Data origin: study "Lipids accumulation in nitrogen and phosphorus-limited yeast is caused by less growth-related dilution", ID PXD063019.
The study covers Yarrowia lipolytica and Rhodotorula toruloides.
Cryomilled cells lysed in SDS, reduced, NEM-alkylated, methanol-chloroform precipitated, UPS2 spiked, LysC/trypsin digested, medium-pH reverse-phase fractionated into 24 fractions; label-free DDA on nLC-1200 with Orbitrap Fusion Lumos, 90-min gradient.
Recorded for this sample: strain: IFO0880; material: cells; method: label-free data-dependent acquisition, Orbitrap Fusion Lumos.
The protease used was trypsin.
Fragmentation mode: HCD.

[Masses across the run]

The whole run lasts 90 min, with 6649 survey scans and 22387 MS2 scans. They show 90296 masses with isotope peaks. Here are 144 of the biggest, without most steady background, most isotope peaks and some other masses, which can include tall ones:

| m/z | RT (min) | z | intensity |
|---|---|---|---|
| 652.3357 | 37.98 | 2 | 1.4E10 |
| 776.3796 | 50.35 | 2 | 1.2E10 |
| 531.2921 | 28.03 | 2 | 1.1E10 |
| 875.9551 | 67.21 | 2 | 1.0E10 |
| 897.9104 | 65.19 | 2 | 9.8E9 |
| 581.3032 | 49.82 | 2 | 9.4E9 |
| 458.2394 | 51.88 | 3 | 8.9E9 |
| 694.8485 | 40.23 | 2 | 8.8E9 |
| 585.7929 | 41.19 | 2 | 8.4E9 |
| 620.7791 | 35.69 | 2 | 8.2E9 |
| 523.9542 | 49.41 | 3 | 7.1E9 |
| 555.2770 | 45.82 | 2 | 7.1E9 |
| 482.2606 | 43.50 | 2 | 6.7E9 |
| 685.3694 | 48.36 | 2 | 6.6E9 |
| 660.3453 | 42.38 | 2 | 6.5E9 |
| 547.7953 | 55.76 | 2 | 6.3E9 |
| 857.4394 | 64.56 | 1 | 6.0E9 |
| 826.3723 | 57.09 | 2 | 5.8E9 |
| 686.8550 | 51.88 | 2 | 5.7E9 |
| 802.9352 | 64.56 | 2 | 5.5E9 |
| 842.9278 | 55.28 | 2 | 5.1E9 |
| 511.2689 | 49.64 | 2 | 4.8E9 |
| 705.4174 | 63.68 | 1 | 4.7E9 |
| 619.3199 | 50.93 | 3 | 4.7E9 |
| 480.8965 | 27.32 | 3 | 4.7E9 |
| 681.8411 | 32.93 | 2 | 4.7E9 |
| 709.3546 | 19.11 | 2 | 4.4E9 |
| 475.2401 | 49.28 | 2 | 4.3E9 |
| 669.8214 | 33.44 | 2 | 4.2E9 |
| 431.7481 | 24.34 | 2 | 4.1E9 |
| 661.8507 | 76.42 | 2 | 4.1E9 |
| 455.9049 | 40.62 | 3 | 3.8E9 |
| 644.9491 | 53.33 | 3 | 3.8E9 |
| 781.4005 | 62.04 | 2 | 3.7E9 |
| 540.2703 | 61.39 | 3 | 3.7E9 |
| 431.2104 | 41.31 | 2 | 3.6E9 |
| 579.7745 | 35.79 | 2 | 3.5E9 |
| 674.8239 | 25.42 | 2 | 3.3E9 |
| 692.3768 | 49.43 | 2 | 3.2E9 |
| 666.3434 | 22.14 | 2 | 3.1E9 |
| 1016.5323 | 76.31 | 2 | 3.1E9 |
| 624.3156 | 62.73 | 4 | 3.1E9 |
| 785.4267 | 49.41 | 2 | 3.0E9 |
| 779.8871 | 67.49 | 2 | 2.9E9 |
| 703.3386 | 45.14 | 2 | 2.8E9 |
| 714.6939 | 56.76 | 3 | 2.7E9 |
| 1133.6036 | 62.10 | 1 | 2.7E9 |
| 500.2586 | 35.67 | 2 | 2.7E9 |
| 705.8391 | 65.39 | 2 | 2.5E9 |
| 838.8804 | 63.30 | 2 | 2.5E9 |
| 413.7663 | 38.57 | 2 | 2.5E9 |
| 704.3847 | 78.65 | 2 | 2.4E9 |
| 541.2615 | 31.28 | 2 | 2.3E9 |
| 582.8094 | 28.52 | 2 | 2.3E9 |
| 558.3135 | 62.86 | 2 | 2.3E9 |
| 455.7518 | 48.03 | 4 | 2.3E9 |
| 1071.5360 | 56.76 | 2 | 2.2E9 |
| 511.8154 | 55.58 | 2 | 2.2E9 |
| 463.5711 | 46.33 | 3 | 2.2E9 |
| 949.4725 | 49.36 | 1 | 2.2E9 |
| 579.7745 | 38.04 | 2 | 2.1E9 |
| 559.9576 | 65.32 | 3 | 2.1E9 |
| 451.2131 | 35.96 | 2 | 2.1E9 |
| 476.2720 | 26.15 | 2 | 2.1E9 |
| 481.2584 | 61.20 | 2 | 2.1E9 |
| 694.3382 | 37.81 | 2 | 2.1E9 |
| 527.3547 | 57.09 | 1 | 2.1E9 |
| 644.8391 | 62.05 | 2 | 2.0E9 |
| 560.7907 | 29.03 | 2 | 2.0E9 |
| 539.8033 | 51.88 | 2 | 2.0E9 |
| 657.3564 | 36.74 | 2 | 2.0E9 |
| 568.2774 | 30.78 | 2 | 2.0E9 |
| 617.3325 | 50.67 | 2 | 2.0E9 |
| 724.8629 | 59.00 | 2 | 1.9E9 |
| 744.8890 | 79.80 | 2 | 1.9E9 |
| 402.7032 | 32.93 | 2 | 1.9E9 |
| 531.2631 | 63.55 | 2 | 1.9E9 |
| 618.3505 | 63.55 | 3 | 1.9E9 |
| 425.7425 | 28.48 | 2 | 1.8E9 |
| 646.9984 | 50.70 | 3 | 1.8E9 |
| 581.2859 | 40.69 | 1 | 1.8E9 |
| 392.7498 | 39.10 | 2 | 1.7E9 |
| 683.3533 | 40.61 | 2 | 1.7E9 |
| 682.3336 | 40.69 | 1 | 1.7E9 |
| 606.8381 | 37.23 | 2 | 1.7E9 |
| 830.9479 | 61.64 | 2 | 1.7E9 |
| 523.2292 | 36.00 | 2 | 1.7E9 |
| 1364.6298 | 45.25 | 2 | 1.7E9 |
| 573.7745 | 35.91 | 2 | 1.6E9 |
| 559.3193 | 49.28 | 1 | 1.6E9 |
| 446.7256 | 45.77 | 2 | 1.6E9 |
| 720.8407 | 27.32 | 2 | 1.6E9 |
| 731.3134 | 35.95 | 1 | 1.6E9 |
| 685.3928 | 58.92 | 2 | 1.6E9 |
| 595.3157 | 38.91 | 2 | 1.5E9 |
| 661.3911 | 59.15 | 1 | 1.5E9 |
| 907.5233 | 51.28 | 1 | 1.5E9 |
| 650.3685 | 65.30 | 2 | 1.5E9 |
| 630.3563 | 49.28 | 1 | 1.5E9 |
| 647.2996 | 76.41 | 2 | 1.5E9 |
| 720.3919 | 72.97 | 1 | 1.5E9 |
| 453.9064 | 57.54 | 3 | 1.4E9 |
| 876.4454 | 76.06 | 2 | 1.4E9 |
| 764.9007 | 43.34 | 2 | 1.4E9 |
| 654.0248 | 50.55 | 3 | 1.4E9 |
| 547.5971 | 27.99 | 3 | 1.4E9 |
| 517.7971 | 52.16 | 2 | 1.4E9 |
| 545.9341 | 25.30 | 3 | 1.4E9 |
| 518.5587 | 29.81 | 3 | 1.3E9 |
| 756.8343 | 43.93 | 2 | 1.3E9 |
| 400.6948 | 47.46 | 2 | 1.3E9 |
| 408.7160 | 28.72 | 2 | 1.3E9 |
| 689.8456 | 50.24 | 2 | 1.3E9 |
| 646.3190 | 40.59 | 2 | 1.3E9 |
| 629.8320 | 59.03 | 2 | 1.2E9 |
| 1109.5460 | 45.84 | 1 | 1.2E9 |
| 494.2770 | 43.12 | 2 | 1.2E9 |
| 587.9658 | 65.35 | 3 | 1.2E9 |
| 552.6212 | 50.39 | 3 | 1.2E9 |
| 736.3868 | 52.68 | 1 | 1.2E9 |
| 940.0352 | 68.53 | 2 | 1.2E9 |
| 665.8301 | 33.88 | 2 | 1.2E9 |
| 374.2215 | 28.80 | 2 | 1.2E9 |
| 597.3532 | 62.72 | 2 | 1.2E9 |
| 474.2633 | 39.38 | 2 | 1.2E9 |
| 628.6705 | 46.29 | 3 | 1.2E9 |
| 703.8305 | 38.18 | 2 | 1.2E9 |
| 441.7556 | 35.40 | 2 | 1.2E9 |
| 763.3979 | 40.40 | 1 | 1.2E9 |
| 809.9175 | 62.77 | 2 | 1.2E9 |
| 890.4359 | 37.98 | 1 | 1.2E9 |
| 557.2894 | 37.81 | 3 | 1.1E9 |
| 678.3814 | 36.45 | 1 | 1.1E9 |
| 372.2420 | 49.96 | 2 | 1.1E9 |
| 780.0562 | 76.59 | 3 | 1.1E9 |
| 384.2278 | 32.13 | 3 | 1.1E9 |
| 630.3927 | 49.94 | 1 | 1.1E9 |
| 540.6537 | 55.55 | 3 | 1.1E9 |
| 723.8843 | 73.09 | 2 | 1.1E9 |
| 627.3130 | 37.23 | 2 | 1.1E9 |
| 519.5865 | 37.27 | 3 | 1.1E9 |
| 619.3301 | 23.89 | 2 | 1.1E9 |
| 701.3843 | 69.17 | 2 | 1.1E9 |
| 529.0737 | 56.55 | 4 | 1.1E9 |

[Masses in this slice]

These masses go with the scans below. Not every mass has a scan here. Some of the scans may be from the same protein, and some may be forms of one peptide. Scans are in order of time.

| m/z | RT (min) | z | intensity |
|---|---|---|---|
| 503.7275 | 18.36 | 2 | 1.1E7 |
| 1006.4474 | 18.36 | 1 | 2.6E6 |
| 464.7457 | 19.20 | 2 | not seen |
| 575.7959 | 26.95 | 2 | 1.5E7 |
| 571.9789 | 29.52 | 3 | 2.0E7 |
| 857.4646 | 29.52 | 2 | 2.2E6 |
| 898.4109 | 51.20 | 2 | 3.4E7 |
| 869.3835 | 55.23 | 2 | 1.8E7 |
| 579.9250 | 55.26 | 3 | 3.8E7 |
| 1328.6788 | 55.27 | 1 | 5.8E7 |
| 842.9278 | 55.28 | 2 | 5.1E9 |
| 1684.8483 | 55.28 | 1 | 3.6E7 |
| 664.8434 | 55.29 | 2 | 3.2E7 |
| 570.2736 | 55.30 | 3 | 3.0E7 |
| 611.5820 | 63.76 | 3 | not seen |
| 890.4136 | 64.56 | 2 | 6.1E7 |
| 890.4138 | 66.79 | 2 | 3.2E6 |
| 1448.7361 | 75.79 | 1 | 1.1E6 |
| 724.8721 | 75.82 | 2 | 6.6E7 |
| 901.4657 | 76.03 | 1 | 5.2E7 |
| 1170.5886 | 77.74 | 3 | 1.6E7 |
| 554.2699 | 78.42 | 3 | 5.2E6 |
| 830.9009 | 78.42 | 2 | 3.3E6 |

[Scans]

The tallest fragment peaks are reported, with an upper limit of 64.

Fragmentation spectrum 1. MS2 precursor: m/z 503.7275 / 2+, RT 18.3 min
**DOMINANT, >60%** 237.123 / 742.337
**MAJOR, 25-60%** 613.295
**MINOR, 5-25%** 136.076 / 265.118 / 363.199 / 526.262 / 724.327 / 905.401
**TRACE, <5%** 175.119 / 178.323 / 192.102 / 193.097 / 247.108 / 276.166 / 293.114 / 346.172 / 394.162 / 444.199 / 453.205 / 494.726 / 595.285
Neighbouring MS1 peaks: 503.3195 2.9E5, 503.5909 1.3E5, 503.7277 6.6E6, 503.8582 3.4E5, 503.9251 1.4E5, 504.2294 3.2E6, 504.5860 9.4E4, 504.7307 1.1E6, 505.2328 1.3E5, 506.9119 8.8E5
Proposed sequence: TYESYSTR
Match probability: 99%
Protein: Pre-mRNA processing factor 3 (PRP3)-domain containing protein (AAT19DRAFT_13441, A0A2T0AEI5)
Peak labels:
y1	175.119
y2	276.166
y3	363.199
y4	526.262
y5	613.295
y6	742.337
y7	905.401
y7^2+	453.205
b2	265.118
b3	394.162
y3-NH3	346.172
y5-H2O	595.285
y6-H2O	724.327
y7-H2O^2+	444.199
b2-H2O	247.108
a2	237.123
parent-H2O^2+	494.726
int YE	293.114
imm(Y)	136.076

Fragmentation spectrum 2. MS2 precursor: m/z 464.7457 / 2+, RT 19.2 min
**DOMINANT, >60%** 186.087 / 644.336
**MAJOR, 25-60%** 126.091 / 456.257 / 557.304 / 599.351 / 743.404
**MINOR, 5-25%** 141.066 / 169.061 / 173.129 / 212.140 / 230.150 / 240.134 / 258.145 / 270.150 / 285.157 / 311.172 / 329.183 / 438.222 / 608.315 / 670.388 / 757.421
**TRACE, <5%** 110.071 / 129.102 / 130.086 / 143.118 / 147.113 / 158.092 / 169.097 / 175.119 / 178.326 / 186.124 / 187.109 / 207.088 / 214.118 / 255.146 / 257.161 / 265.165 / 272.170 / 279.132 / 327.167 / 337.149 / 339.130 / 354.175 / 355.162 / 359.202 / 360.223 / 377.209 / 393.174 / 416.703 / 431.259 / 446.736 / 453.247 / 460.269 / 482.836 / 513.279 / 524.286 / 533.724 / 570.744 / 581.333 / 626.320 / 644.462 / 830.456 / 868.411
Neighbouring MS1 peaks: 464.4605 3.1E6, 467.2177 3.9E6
Proposed sequence: ANVSTPSPR
Match probability: 99%
Protein: Pre-mRNA processing factor 3 (PRP3)-domain containing protein (AAT19DRAFT_13441, A0A2T0AEI5)
Peak labels:
y1	175.119
y2	272.170
y3	359.202
y4	456.257
y5	557.304
y6	644.336
y7	743.404
b2	186.087
b3	285.157
y2-NH3	255.146
y5-H2O^2+	270.150
y6-H2O	626.320
b2-NH3	169.061
b4-H2O	354.175
b4-NH3	355.162
a2	158.092
a3	257.161
int VS-H2O	169.097
int NV-CO	186.124
int VS	187.109
int NV	214.118

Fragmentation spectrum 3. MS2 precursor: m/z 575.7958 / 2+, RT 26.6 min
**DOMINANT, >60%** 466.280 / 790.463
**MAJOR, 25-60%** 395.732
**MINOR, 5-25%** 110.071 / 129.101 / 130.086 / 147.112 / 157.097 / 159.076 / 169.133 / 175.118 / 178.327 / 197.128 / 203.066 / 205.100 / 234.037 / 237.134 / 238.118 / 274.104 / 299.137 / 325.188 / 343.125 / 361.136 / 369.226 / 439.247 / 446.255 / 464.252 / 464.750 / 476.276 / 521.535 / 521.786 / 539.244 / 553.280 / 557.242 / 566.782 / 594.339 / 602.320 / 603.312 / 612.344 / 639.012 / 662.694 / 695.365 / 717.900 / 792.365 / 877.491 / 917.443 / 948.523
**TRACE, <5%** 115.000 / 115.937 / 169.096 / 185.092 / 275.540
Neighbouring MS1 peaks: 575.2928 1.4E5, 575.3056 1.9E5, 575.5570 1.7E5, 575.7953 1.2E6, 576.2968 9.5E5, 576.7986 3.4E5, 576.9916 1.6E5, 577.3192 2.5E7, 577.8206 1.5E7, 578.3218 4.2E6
Proposed sequence: SDASPVQPPPR
Match probability: 99%
Protein: Probable methionine--tRNA ligase, mitochondrial (FGENESH: predicted gene_7.383, A0A0K3CHM2)
Peak labels:
y1	175.118
y3	369.226
y4	466.280
y5	594.339
y7	790.463
y7^2+	395.732
y8	877.491
y8^2+	439.247
y9	948.523
b2	203.066
b3	274.104
b4	361.136
b4-H2O	343.125
b6-H2O	539.244
parent-H2O^2+	566.782
int SP-CO	157.097
int AS	159.076
int PV-CO	169.133
int SP	185.092
int PV	197.128
int PVQ	325.188

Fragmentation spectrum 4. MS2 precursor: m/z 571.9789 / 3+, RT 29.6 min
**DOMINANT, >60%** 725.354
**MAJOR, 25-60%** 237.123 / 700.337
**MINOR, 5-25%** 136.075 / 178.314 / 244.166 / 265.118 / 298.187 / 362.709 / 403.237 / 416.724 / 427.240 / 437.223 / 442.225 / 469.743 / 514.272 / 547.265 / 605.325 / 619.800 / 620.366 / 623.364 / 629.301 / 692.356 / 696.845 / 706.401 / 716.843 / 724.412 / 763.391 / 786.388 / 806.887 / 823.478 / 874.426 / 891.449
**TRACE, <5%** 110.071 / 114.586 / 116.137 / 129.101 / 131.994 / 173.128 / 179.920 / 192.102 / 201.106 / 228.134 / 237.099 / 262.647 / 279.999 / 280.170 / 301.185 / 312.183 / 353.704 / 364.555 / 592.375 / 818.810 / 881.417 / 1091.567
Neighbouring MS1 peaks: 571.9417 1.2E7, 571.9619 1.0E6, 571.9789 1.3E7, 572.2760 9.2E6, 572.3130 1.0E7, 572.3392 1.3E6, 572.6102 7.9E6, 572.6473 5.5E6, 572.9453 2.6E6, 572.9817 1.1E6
Proposed sequence: GRVNPVTVQASTSAAGAK
Match probability: 90%
Protein: Sorting nexin-3 (FGENESH: predicted gene_4.9, A0A0K3CCS2)
Peak labels:
y7	605.325
y8	692.356
y9	763.391
y10	891.449
y12	1091.567
b4	427.240
b5^2+	262.647
b6	623.364
b6^2+	312.183
b7	724.412
b7^2+	362.709
b8	823.478
y1-H2O	129.101
y10-NH3	874.426
y10-H2O^2+	437.223
b7-H2O	706.401
b7-H2O^2+	353.704
b8-H2O^2+	403.237

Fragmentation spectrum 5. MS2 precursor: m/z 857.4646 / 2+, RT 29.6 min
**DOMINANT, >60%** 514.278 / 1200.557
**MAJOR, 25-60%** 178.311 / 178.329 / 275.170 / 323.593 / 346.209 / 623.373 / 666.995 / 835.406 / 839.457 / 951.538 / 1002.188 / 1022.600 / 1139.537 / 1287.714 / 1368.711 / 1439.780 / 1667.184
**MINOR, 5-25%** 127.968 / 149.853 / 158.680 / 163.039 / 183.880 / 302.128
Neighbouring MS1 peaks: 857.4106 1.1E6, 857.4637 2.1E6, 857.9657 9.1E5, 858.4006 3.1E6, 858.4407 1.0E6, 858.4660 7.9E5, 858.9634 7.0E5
Proposed sequence: GRVNPVTVQASTSAAGAK
Match probability: 90%
Protein: Sorting nexin-3 (FGENESH: predicted gene_4.9, A0A0K3CCS2)
Peak labels:
y3	275.170
y4	346.209
y14	1287.714
b6	623.373
b9	951.538
b14	1368.711
b15	1439.780

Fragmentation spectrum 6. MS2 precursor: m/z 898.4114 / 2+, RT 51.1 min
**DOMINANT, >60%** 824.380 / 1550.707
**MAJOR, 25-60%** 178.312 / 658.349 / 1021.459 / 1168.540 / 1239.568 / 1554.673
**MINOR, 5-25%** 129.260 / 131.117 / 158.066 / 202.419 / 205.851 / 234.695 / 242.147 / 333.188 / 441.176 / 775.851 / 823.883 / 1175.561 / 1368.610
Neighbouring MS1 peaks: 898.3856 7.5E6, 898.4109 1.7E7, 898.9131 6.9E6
Proposed sequence: LQGEEAFSM(ox)EPLDASR
Match probability: 90%
Protein: RHTO0S01e15500g1_1 (RHTO0S_01e15500g, A0A061AN42)
Peak labels:
y3	333.188
y6	658.349
y9	1021.459
y10	1168.540
y11	1239.568
y12	1368.610
y14	1554.673
b2	242.147
y11-CH4SO	1175.561

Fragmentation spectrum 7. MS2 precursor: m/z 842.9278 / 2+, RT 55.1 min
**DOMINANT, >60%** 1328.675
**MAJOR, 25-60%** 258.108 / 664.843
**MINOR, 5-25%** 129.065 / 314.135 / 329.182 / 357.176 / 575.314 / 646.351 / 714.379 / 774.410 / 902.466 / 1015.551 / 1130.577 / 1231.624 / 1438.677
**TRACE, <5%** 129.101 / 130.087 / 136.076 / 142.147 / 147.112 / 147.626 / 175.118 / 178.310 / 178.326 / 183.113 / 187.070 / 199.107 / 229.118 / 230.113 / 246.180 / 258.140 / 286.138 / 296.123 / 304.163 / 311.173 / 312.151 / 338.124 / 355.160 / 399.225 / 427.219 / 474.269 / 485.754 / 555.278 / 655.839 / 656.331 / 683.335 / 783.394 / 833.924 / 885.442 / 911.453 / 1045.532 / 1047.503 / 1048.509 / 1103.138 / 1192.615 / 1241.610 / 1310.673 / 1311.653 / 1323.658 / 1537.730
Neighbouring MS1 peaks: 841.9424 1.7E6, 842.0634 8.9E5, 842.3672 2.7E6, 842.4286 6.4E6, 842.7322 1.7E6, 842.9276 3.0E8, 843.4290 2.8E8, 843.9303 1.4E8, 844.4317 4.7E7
Proposed sequence: AGEVPTDLQQATGLER
Match probability: 99%
Protein: RHTO0S01e15500g1_1 (RHTO0S_01e15500g, A0A061AN42)
Peak labels:
y1	175.118
y2	304.163
y4	474.269
y5	575.314
y6	646.351
y7	774.410
y8	902.466
y9	1015.551
y10	1130.577
y11	1231.624
y12	1328.675
y12^2+	664.843
y13^2+	714.379
b2	129.065
b3	258.108
b4	357.176
b6	555.278
b8	783.394
b9	911.453
y8-NH3	885.442
y12-H2O	1310.673
y12-NH3	1311.653
y12-H2O^2+	655.839
y12-NH3^2+	656.331
a3	230.113
a4	329.182
parent-H2O^2+	833.924
int GE	187.070
int PT	199.107
int EV	229.118
int GEV	286.138
int PTD-H2O	296.123
int PTD	314.135
int EVPT	427.219
int PTDLQQ	683.335

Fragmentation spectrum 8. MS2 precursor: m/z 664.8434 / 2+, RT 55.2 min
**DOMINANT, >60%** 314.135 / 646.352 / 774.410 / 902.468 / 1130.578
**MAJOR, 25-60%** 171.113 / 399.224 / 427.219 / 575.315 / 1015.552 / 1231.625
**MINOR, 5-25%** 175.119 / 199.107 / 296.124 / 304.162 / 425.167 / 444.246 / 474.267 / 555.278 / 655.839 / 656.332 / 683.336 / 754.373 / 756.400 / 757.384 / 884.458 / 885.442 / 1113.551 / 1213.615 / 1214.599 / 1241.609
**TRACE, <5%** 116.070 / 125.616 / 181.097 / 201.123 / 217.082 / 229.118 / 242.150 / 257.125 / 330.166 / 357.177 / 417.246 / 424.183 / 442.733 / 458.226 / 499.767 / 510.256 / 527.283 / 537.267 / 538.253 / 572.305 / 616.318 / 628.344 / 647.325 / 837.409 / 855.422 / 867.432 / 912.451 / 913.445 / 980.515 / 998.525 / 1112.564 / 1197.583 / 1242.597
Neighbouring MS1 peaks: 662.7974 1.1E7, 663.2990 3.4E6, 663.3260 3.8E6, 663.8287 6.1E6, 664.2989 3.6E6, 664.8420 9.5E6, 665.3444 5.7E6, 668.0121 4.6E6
Against scan 7, the neutral mass is about 356.17 Da lighter. The two peak together, so the shorter may have broken off the longer in the ion source. Recurring here: scan 7's y4, y5, y6, y7, y8, y9, y10 and y11. Shifted by that mass: scan 7's b6 to 199.107 (b2 here), b8 to 427.219 (b4 here), b9 to 555.278 (b5 here).
Proposed sequence: PTDLQQATGLER
Match probability: 99%
Protein: RHTO0S01e15500g1_1 (RHTO0S_01e15500g, A0A061AN42)
Peak labels:
y1	175.119
y2	304.162
y3	417.246
y4	474.267
y5	575.315
y6	646.352
y7	774.410
y8	902.468
y9	1015.552
y10	1130.578
y11	1231.625
y11^2+	616.318
b2	199.107
b3	314.135
b4	427.219
b5	555.278
b6	683.336
b7	754.373
b8	855.422
b9	912.451
y6-H2O	628.344
y7-H2O	756.400
y7-NH3	757.384
y8-H2O	884.458
y8-NH3	885.442
y8-H2O^2+	442.733
y9-NH3	998.525
y9-NH3^2+	499.767
y10-H2O	1112.564
y10-NH3	1113.551
y11-H2O	1213.615
y11-NH3	1214.599
b2-H2O	181.097
b3-H2O	296.124
b5-H2O	537.267
b5-NH3	538.253
b8-H2O	837.409
a2	171.113
a4	399.224
a5	527.283
parent-H2O^2+	655.839
parent-NH3^2+	656.332
int DL-CO	201.123
int TD	217.082
int DL	229.118
int LQ	242.150
int QQ	257.125
int TDL	330.166
int DLQ	357.177
int TDLQ	458.226

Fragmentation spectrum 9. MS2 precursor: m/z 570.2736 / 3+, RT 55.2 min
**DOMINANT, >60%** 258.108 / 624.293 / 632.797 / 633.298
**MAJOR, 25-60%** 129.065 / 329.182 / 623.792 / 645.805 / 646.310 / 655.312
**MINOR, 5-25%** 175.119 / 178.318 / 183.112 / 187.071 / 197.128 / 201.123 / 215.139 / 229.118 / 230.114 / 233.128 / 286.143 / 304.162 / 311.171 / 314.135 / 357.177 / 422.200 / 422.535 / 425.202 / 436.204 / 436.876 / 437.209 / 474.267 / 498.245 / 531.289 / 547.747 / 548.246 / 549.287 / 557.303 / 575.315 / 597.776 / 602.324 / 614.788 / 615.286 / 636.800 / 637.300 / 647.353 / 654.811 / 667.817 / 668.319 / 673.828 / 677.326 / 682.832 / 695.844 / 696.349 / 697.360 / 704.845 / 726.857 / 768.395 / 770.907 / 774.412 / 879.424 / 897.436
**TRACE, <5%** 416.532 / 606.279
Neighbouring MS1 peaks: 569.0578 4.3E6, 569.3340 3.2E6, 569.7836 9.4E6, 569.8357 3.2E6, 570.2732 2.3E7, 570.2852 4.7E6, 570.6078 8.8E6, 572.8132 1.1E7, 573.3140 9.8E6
Against scan 7, this peptide measures about 23.96 Da heavier. Shared peaks include that scan's b2, b3, b4, y1, y2, y4, y5 and y7.
Proposed sequence: AGEVPTDLQQATGLER with an aluminium ion in place of three protons (+23.958 Da) (unlocalised)
Match probability: 90%
Protein: RHTO0S01e15500g1_1 (RHTO0S_01e15500g, A0A061AN42)
Peak labels:
y1	175.119
y2	304.162
y4	474.267
y5	575.315
y7	774.412
b2	129.065
b3	258.108
b4	357.177
y5-H2O	557.303
y12-H2O^2+	667.817
a3	230.114
a4	329.182

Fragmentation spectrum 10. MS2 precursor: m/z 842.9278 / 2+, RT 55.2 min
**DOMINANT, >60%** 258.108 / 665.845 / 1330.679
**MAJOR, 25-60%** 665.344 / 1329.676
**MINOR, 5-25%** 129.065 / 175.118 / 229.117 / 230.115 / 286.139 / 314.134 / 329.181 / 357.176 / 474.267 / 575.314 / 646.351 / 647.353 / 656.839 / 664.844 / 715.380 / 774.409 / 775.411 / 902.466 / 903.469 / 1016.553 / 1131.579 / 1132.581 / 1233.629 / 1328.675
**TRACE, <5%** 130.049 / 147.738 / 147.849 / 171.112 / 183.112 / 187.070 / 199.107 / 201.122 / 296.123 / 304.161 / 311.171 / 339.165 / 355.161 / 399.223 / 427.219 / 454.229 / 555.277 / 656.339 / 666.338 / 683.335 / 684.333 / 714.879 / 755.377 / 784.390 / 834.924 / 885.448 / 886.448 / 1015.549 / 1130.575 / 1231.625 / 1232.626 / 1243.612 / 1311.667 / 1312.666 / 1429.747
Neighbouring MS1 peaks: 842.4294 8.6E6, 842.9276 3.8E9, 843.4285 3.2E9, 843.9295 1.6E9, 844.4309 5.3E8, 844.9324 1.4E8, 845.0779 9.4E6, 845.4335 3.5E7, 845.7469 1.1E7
Same precursor as scan 7 and at about the same time. Shared peaks include that scan's y6, y7, y8, y9, y10, y11, y12 and y12^2+.
Proposed sequence: AGEVPTDLQQATGLER
Match probability: 99%
Protein: RHTO0S01e15500g1_1 (RHTO0S_01e15500g, A0A061AN42)
Peak labels:
y1	175.118
y2	304.161
y4	474.267
y5	575.314
y6	646.351
y7	774.409
y8	902.466
y9	1015.549
y10	1130.575
y11	1231.625
y12	1328.675
y12^2+	664.844
b2	129.065
b3	258.108
b4	357.176
b5	454.229
b6	555.277
y8-NH3	885.448
b4-H2O	339.165
a3	230.115
a4	329.181
int GEV	286.139
int PTD-H2O	296.123
int PTD	314.134
int EVPT	427.219
int PTDLQQ	683.335

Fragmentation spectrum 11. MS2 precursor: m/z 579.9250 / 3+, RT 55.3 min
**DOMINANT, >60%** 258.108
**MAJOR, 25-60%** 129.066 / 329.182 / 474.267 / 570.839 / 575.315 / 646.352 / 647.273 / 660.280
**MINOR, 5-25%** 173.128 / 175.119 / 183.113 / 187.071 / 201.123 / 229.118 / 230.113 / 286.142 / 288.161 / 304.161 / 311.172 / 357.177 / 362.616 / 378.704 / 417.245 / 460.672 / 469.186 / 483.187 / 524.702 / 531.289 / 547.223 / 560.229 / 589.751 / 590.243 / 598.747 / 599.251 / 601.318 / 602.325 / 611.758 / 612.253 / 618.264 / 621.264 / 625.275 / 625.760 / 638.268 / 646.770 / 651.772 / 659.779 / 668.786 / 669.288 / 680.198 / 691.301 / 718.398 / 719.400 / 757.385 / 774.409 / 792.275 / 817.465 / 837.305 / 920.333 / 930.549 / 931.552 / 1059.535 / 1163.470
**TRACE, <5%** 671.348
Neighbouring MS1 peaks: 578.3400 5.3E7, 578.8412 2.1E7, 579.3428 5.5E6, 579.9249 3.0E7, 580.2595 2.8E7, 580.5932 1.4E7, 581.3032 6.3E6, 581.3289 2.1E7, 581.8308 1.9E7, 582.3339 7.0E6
Relative to scan 7, the neutral mass is about 52.91 Da heavier. Recurring here: that scan's b3, b4, y1, y2, y4, y5, y6 and y7. Moved by the same mass, divided by the ion's charge: that scan's y12^2+ to 691.301.
Proposed sequence: AGEVPTDLQQATGLER and an iron(III) ion in place of three protons (+52.911 Da), position not fixed by the fragments
Match probability: 90%
Protein: RHTO0S01e15500g1_1 (RHTO0S_01e15500g, A0A061AN42)
Peak labels:
y1	175.119
y2	304.161
y3	417.245
y4	474.267
y5	575.315
y5^2+	288.161
y6	646.352
y7	774.409
y12^2+	691.301
b2	129.066
b3	258.108
b4	357.177
y7-NH3	757.385
y7-H2O^2+	378.704
a3	230.113
a4	329.182
int GE	187.071
int EV-CO	201.123
int EV	229.118
int GEV	286.142

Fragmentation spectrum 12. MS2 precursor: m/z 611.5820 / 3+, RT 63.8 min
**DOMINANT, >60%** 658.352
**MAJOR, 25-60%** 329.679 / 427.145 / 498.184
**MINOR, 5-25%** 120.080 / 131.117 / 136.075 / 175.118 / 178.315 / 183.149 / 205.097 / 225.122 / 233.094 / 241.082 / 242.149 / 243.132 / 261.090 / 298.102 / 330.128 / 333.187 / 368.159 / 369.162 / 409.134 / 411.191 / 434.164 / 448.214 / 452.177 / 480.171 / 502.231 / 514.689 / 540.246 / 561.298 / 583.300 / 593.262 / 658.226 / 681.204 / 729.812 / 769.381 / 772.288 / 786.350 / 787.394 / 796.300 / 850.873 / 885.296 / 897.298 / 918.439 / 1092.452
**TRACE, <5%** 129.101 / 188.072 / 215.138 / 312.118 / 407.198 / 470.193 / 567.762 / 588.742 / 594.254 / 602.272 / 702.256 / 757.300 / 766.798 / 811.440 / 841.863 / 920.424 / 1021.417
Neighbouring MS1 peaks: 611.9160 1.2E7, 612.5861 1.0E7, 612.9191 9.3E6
Relative to scan 6, this peptide measures about 36.92 Da heavier. Shared peaks include that scan's b2, y3 and y6.
Proposed sequence: LQGEEAFSMEPLDASR and an iron(III) ion in place of three protons (+52.911 Da), position not fixed by the fragments
Match probability: 90%
Protein: RHTO0S01e15500g1_1 (RHTO0S_01e15500g, A0A061AN42)
Peak labels:
y1	175.118
y3	333.187
y4	448.214
y5	561.298
y6	658.352
y6^2+	329.679
y7	787.394
y8	918.439
y14^2+	796.300
b2	242.149
b6	681.204
y7-H2O	769.381
y10-H2O^2+	567.762
b2-NH3	225.122
b8-H2O	897.298
imm(F)	120.080

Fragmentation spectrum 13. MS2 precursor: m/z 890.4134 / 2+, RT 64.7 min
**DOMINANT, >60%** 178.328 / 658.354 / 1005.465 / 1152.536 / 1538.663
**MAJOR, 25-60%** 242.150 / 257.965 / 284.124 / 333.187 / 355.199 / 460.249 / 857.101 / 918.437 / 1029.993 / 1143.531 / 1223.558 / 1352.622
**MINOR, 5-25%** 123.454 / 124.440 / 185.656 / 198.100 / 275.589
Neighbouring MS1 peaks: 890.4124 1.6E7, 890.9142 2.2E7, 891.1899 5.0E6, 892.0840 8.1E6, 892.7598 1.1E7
Relative to scan 6, this peptide measures about 16.00 Da lighter. Shared peaks include scan 6's b2, y3 and y6. Moved by the same mass: scan 6's y9 to 1005.465, y10 to 1152.536, y11 to 1223.558, y12 to 1352.622, y14 to 1538.663.
Proposed sequence: LQGEEAFSMEPLDASR
Match probability: 99%
Protein: RHTO0S01e15500g1_1 (RHTO0S_01e15500g, A0A061AN42)
Peak labels:
y3	333.187
y6	658.354
y8	918.437
y9	1005.465
y10	1152.536
y11	1223.558
y12	1352.622
y14	1538.663
b2	242.150

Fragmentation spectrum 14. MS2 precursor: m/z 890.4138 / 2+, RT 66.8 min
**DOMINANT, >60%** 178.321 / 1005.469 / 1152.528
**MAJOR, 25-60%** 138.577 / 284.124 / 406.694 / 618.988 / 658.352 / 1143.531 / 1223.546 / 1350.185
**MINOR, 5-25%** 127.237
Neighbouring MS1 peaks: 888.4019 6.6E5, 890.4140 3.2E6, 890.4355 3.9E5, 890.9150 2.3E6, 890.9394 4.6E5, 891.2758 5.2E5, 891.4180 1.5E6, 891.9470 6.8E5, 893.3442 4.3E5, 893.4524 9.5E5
The same precursor as scan 13, but 2 min later. Recurring here: that scan's y6, y9 and y10.
Proposed sequence: LQGEEAFSMEPLDASR
Match probability: 60%
Protein: RHTO0S01e15500g1_1 (RHTO0S_01e15500g, A0A061AN42), if the peptide is right
Peak labels:
y6	658.352
y9	1005.469
y10	1152.528

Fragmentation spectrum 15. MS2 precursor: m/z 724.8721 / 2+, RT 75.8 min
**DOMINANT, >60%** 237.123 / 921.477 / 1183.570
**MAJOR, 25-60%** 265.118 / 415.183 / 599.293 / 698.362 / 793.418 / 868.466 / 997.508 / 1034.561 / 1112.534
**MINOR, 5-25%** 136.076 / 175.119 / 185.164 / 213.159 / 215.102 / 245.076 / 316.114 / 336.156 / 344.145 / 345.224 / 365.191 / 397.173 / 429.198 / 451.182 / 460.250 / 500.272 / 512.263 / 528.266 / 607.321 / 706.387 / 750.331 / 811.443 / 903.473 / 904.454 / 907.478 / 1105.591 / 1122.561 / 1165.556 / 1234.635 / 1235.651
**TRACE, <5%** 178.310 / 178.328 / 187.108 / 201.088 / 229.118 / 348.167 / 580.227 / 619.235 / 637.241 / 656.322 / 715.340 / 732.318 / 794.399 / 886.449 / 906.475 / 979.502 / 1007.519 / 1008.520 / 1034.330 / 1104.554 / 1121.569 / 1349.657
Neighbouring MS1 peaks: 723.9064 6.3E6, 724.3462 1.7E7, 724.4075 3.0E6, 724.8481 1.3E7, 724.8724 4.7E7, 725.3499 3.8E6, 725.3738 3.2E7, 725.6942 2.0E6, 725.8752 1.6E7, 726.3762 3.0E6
Proposed sequence: VDEAIQSVFDAVR
Match probability: 99%
Protein: Probable methionine--tRNA ligase, mitochondrial (FGENESH: predicted gene_7.383, A0A0K3CHM2)
Peak labels:
y1	175.119
y3	345.224
y4	460.250
y5	607.321
y6	706.387
y7	793.418
y8	921.477
y9	1034.561
y10	1105.591
y11	1234.635
y12	1349.657
b2	215.102
b3	344.145
b4	415.183
b5	528.266
b6	656.322
y8-H2O	903.473
y8-NH3	904.454
b4-H2O	397.173
a2	187.108
a5	500.272
int DEA	316.114
int DEAI	429.198

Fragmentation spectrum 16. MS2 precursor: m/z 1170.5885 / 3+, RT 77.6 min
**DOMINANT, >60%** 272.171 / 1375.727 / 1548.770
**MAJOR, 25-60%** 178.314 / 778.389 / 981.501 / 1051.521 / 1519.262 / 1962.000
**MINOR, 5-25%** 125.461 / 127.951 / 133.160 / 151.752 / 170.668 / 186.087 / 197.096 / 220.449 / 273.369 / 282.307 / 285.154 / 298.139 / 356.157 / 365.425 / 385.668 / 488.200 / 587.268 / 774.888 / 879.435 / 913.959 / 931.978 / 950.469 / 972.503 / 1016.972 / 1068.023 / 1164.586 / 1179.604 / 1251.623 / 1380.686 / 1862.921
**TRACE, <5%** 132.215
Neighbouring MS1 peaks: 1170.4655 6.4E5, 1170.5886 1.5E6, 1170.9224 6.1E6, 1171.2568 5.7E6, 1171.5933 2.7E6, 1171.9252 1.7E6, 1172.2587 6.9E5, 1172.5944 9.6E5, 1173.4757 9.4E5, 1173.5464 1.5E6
Relative to scan 2, the neutral mass is about 2581.27 Da heavier. Shared peaks include that scan's b2, b3 and y2.
Proposed sequence: ANVSTPSPRPATPVPSTSDVPAESLTATPFFDPR
Match probability: 90%
Protein: Pre-mRNA processing factor 3 (PRP3)-domain containing protein (AAT19DRAFT_13441, A0A2T0AEI5)
Peak labels:
y2	272.171
y6	778.389
y7	879.435
y8	950.469
y9	1051.521
y10	1164.586
y11	1251.623
y12	1380.686
y14	1548.770
y14^2+	774.888
y20^2+	1068.023
y29^2+	1519.262
b2	186.087
b3	285.154
b12	1179.604
b14	1375.727
b19	1862.921
b19^2+	931.978
b20	1962.000
b20^2+	981.501
b20-H2O^2+	972.503
int PAE	298.139
int PSTSD	488.200
int PSTSDV	587.268

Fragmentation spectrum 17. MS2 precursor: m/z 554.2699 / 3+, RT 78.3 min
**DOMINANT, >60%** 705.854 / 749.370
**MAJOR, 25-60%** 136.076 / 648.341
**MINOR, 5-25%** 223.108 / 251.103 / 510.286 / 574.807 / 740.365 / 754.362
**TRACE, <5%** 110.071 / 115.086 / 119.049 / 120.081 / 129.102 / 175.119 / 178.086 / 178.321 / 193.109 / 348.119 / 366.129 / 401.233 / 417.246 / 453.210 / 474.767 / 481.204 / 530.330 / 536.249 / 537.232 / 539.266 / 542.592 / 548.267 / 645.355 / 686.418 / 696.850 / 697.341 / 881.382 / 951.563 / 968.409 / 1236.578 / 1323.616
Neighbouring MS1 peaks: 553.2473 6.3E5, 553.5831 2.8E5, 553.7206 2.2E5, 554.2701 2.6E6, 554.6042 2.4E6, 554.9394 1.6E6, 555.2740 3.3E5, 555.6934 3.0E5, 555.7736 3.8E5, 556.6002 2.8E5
Proposed sequence: YSDFEAFRDILER
Match probability: 99%
Protein: Sorting nexin-3 (FGENESH: predicted gene_4.9, A0A0K3CCS2)
Peak labels:
y1	175.119
y3	417.246
y4	530.330
y5	645.355
y6^2+	401.233
y7^2+	474.767
y8^2+	510.286
y9^2+	574.807
y10^2+	648.341
y11^2+	705.854
y12^2+	749.370
b2	251.103
b3	366.129
y11-H2O^2+	696.850
y11-NH3^2+	697.341
y12-H2O^2+	740.365
b3-H2O	348.119
a2	223.108
parent-H2O^3+	548.267
imm(F)	120.081
imm(Y)	136.076

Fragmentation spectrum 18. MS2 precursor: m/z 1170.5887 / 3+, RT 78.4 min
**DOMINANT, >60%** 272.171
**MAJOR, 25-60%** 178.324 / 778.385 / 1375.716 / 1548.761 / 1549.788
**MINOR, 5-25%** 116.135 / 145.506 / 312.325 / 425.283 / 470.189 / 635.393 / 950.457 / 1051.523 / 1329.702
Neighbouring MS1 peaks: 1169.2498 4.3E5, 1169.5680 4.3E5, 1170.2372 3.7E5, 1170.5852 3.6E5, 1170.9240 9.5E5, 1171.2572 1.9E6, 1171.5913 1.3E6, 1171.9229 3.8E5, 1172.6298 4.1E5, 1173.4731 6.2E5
The same precursor as scan 16. Shared peaks include scan 16's b14, y2, y6, y8, y9 and y14.
Proposed sequence: ANVSTPSPRPATPVPSTSDVPAESLTATPFFDPR
Match probability: 60%
Protein: Pre-mRNA processing factor 3 (PRP3)-domain containing protein (AAT19DRAFT_13441, A0A2T0AEI5), if the peptide is right
Peak labels:
y2	272.171
y6	778.385
y8	950.457
y9	1051.523
y14	1548.761
b14	1375.716

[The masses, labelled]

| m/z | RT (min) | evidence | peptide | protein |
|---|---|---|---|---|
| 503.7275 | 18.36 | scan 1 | TYESYSTR | Pre-mRNA processing factor 3 (PRP3)-domain containing protein (A0A2T0AEI5) |
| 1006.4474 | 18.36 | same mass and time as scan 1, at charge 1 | TYESYSTR | Pre-mRNA processing factor 3 (PRP3)-domain containing protein (A0A2T0AEI5) |
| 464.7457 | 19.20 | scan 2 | ANVSTPSPR | Pre-mRNA processing factor 3 (PRP3)-domain containing protein (A0A2T0AEI5) |
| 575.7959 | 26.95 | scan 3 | SDASPVQPPPR | Probable methionine--tRNA ligase, mitochondrial (A0A0K3CHM2) |
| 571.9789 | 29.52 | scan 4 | GRVNPVTVQASTSAAGAK | Sorting nexin-3 (A0A0K3CCS2) |
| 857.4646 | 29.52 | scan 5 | GRVNPVTVQASTSAAGAK | Sorting nexin-3 (A0A0K3CCS2) |
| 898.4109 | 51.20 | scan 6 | LQGEEAFSM(ox)EPLDASR | RHTO0S01e15500g1_1 (A0A061AN42) |
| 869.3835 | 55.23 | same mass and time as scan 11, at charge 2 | AGEVPTDLQQATGLER, carrying an iron(III) ion in place of three protons (+52.911 Da) at an undetermined site | RHTO0S01e15500g1_1 (A0A061AN42) |
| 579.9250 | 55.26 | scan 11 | AGEVPTDLQQATGLER + an iron(III) ion in place of three protons (+52.911 Da) (site open) | RHTO0S01e15500g1_1 (A0A061AN42) |
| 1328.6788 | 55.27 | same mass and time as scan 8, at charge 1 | PTDLQQATGLER | RHTO0S01e15500g1_1 (A0A061AN42) |
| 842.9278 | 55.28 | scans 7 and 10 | AGEVPTDLQQATGLER | RHTO0S01e15500g1_1 (A0A061AN42) |
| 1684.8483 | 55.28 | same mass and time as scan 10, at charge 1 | AGEVPTDLQQATGLER | RHTO0S01e15500g1_1 (A0A061AN42) |
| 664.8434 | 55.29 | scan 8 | PTDLQQATGLER | RHTO0S01e15500g1_1 (A0A061AN42) |
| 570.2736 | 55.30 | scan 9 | AGEVPTDLQQATGLER + an aluminium ion in place of three protons (+23.958 Da) (site open) | RHTO0S01e15500g1_1 (A0A061AN42) |
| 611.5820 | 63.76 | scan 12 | LQGEEAFSMEPLDASR + an iron(III) ion in place of three protons (+52.911 Da) (site open) | RHTO0S01e15500g1_1 (A0A061AN42) |
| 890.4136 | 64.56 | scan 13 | LQGEEAFSMEPLDASR | RHTO0S01e15500g1_1 (A0A061AN42) |
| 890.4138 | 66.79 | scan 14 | LQGEEAFSMEPLDASR (uncertain) | RHTO0S01e15500g1_1 (A0A061AN42), if the peptide is right |
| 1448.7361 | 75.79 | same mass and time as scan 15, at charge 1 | VDEAIQSVFDAVR | Probable methionine--tRNA ligase, mitochondrial (A0A0K3CHM2) |
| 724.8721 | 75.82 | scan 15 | VDEAIQSVFDAVR | Probable methionine--tRNA ligase, mitochondrial (A0A0K3CHM2) |
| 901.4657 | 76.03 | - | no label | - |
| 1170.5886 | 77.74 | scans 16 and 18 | ANVSTPSPRPATPVPSTSDVPAESLTATPFFDPR | Pre-mRNA processing factor 3 (PRP3)-domain containing protein (A0A2T0AEI5) |
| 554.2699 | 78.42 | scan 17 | YSDFEAFRDILER | Sorting nexin-3 (A0A0K3CCS2) |
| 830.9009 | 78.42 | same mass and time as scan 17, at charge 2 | YSDFEAFRDILER | Sorting nexin-3 (A0A0K3CCS2) |

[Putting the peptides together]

- Scans 1, 2 and 16: 3 peptides of Pre-mRNA processing factor 3 (PRP3)-domain containing protein (AAT19DRAFT_13441, A0A2T0AEI5). These scans cover residues 214-247 and 338-345 of its 642 residues. Scan 18 may belong here too.
- Scans 3 and 15: 2 peptides of Probable methionine--tRNA ligase, mitochondrial (FGENESH: predicted gene_7.383, A0A0K3CHM2). These scans cover residues 226-236 and 467-479 of its 578 residues.
- Scans 4, 5 and 17: 2 peptides of Sorting nexin-3 (FGENESH: predicted gene_4.9, A0A0K3CCS2). These scans cover residues 79-96 and 163-175 of its 241 residues.
- Scans 6, 7, 8, 9, 10, 11, 12 and 13: 3 peptides of RHTO0S01e15500g1_1 (RHTO0S_01e15500g, A0A061AN42). These scans cover residues 47-62 and 69-84 of its 150 residues. Scan 14 may belong here too.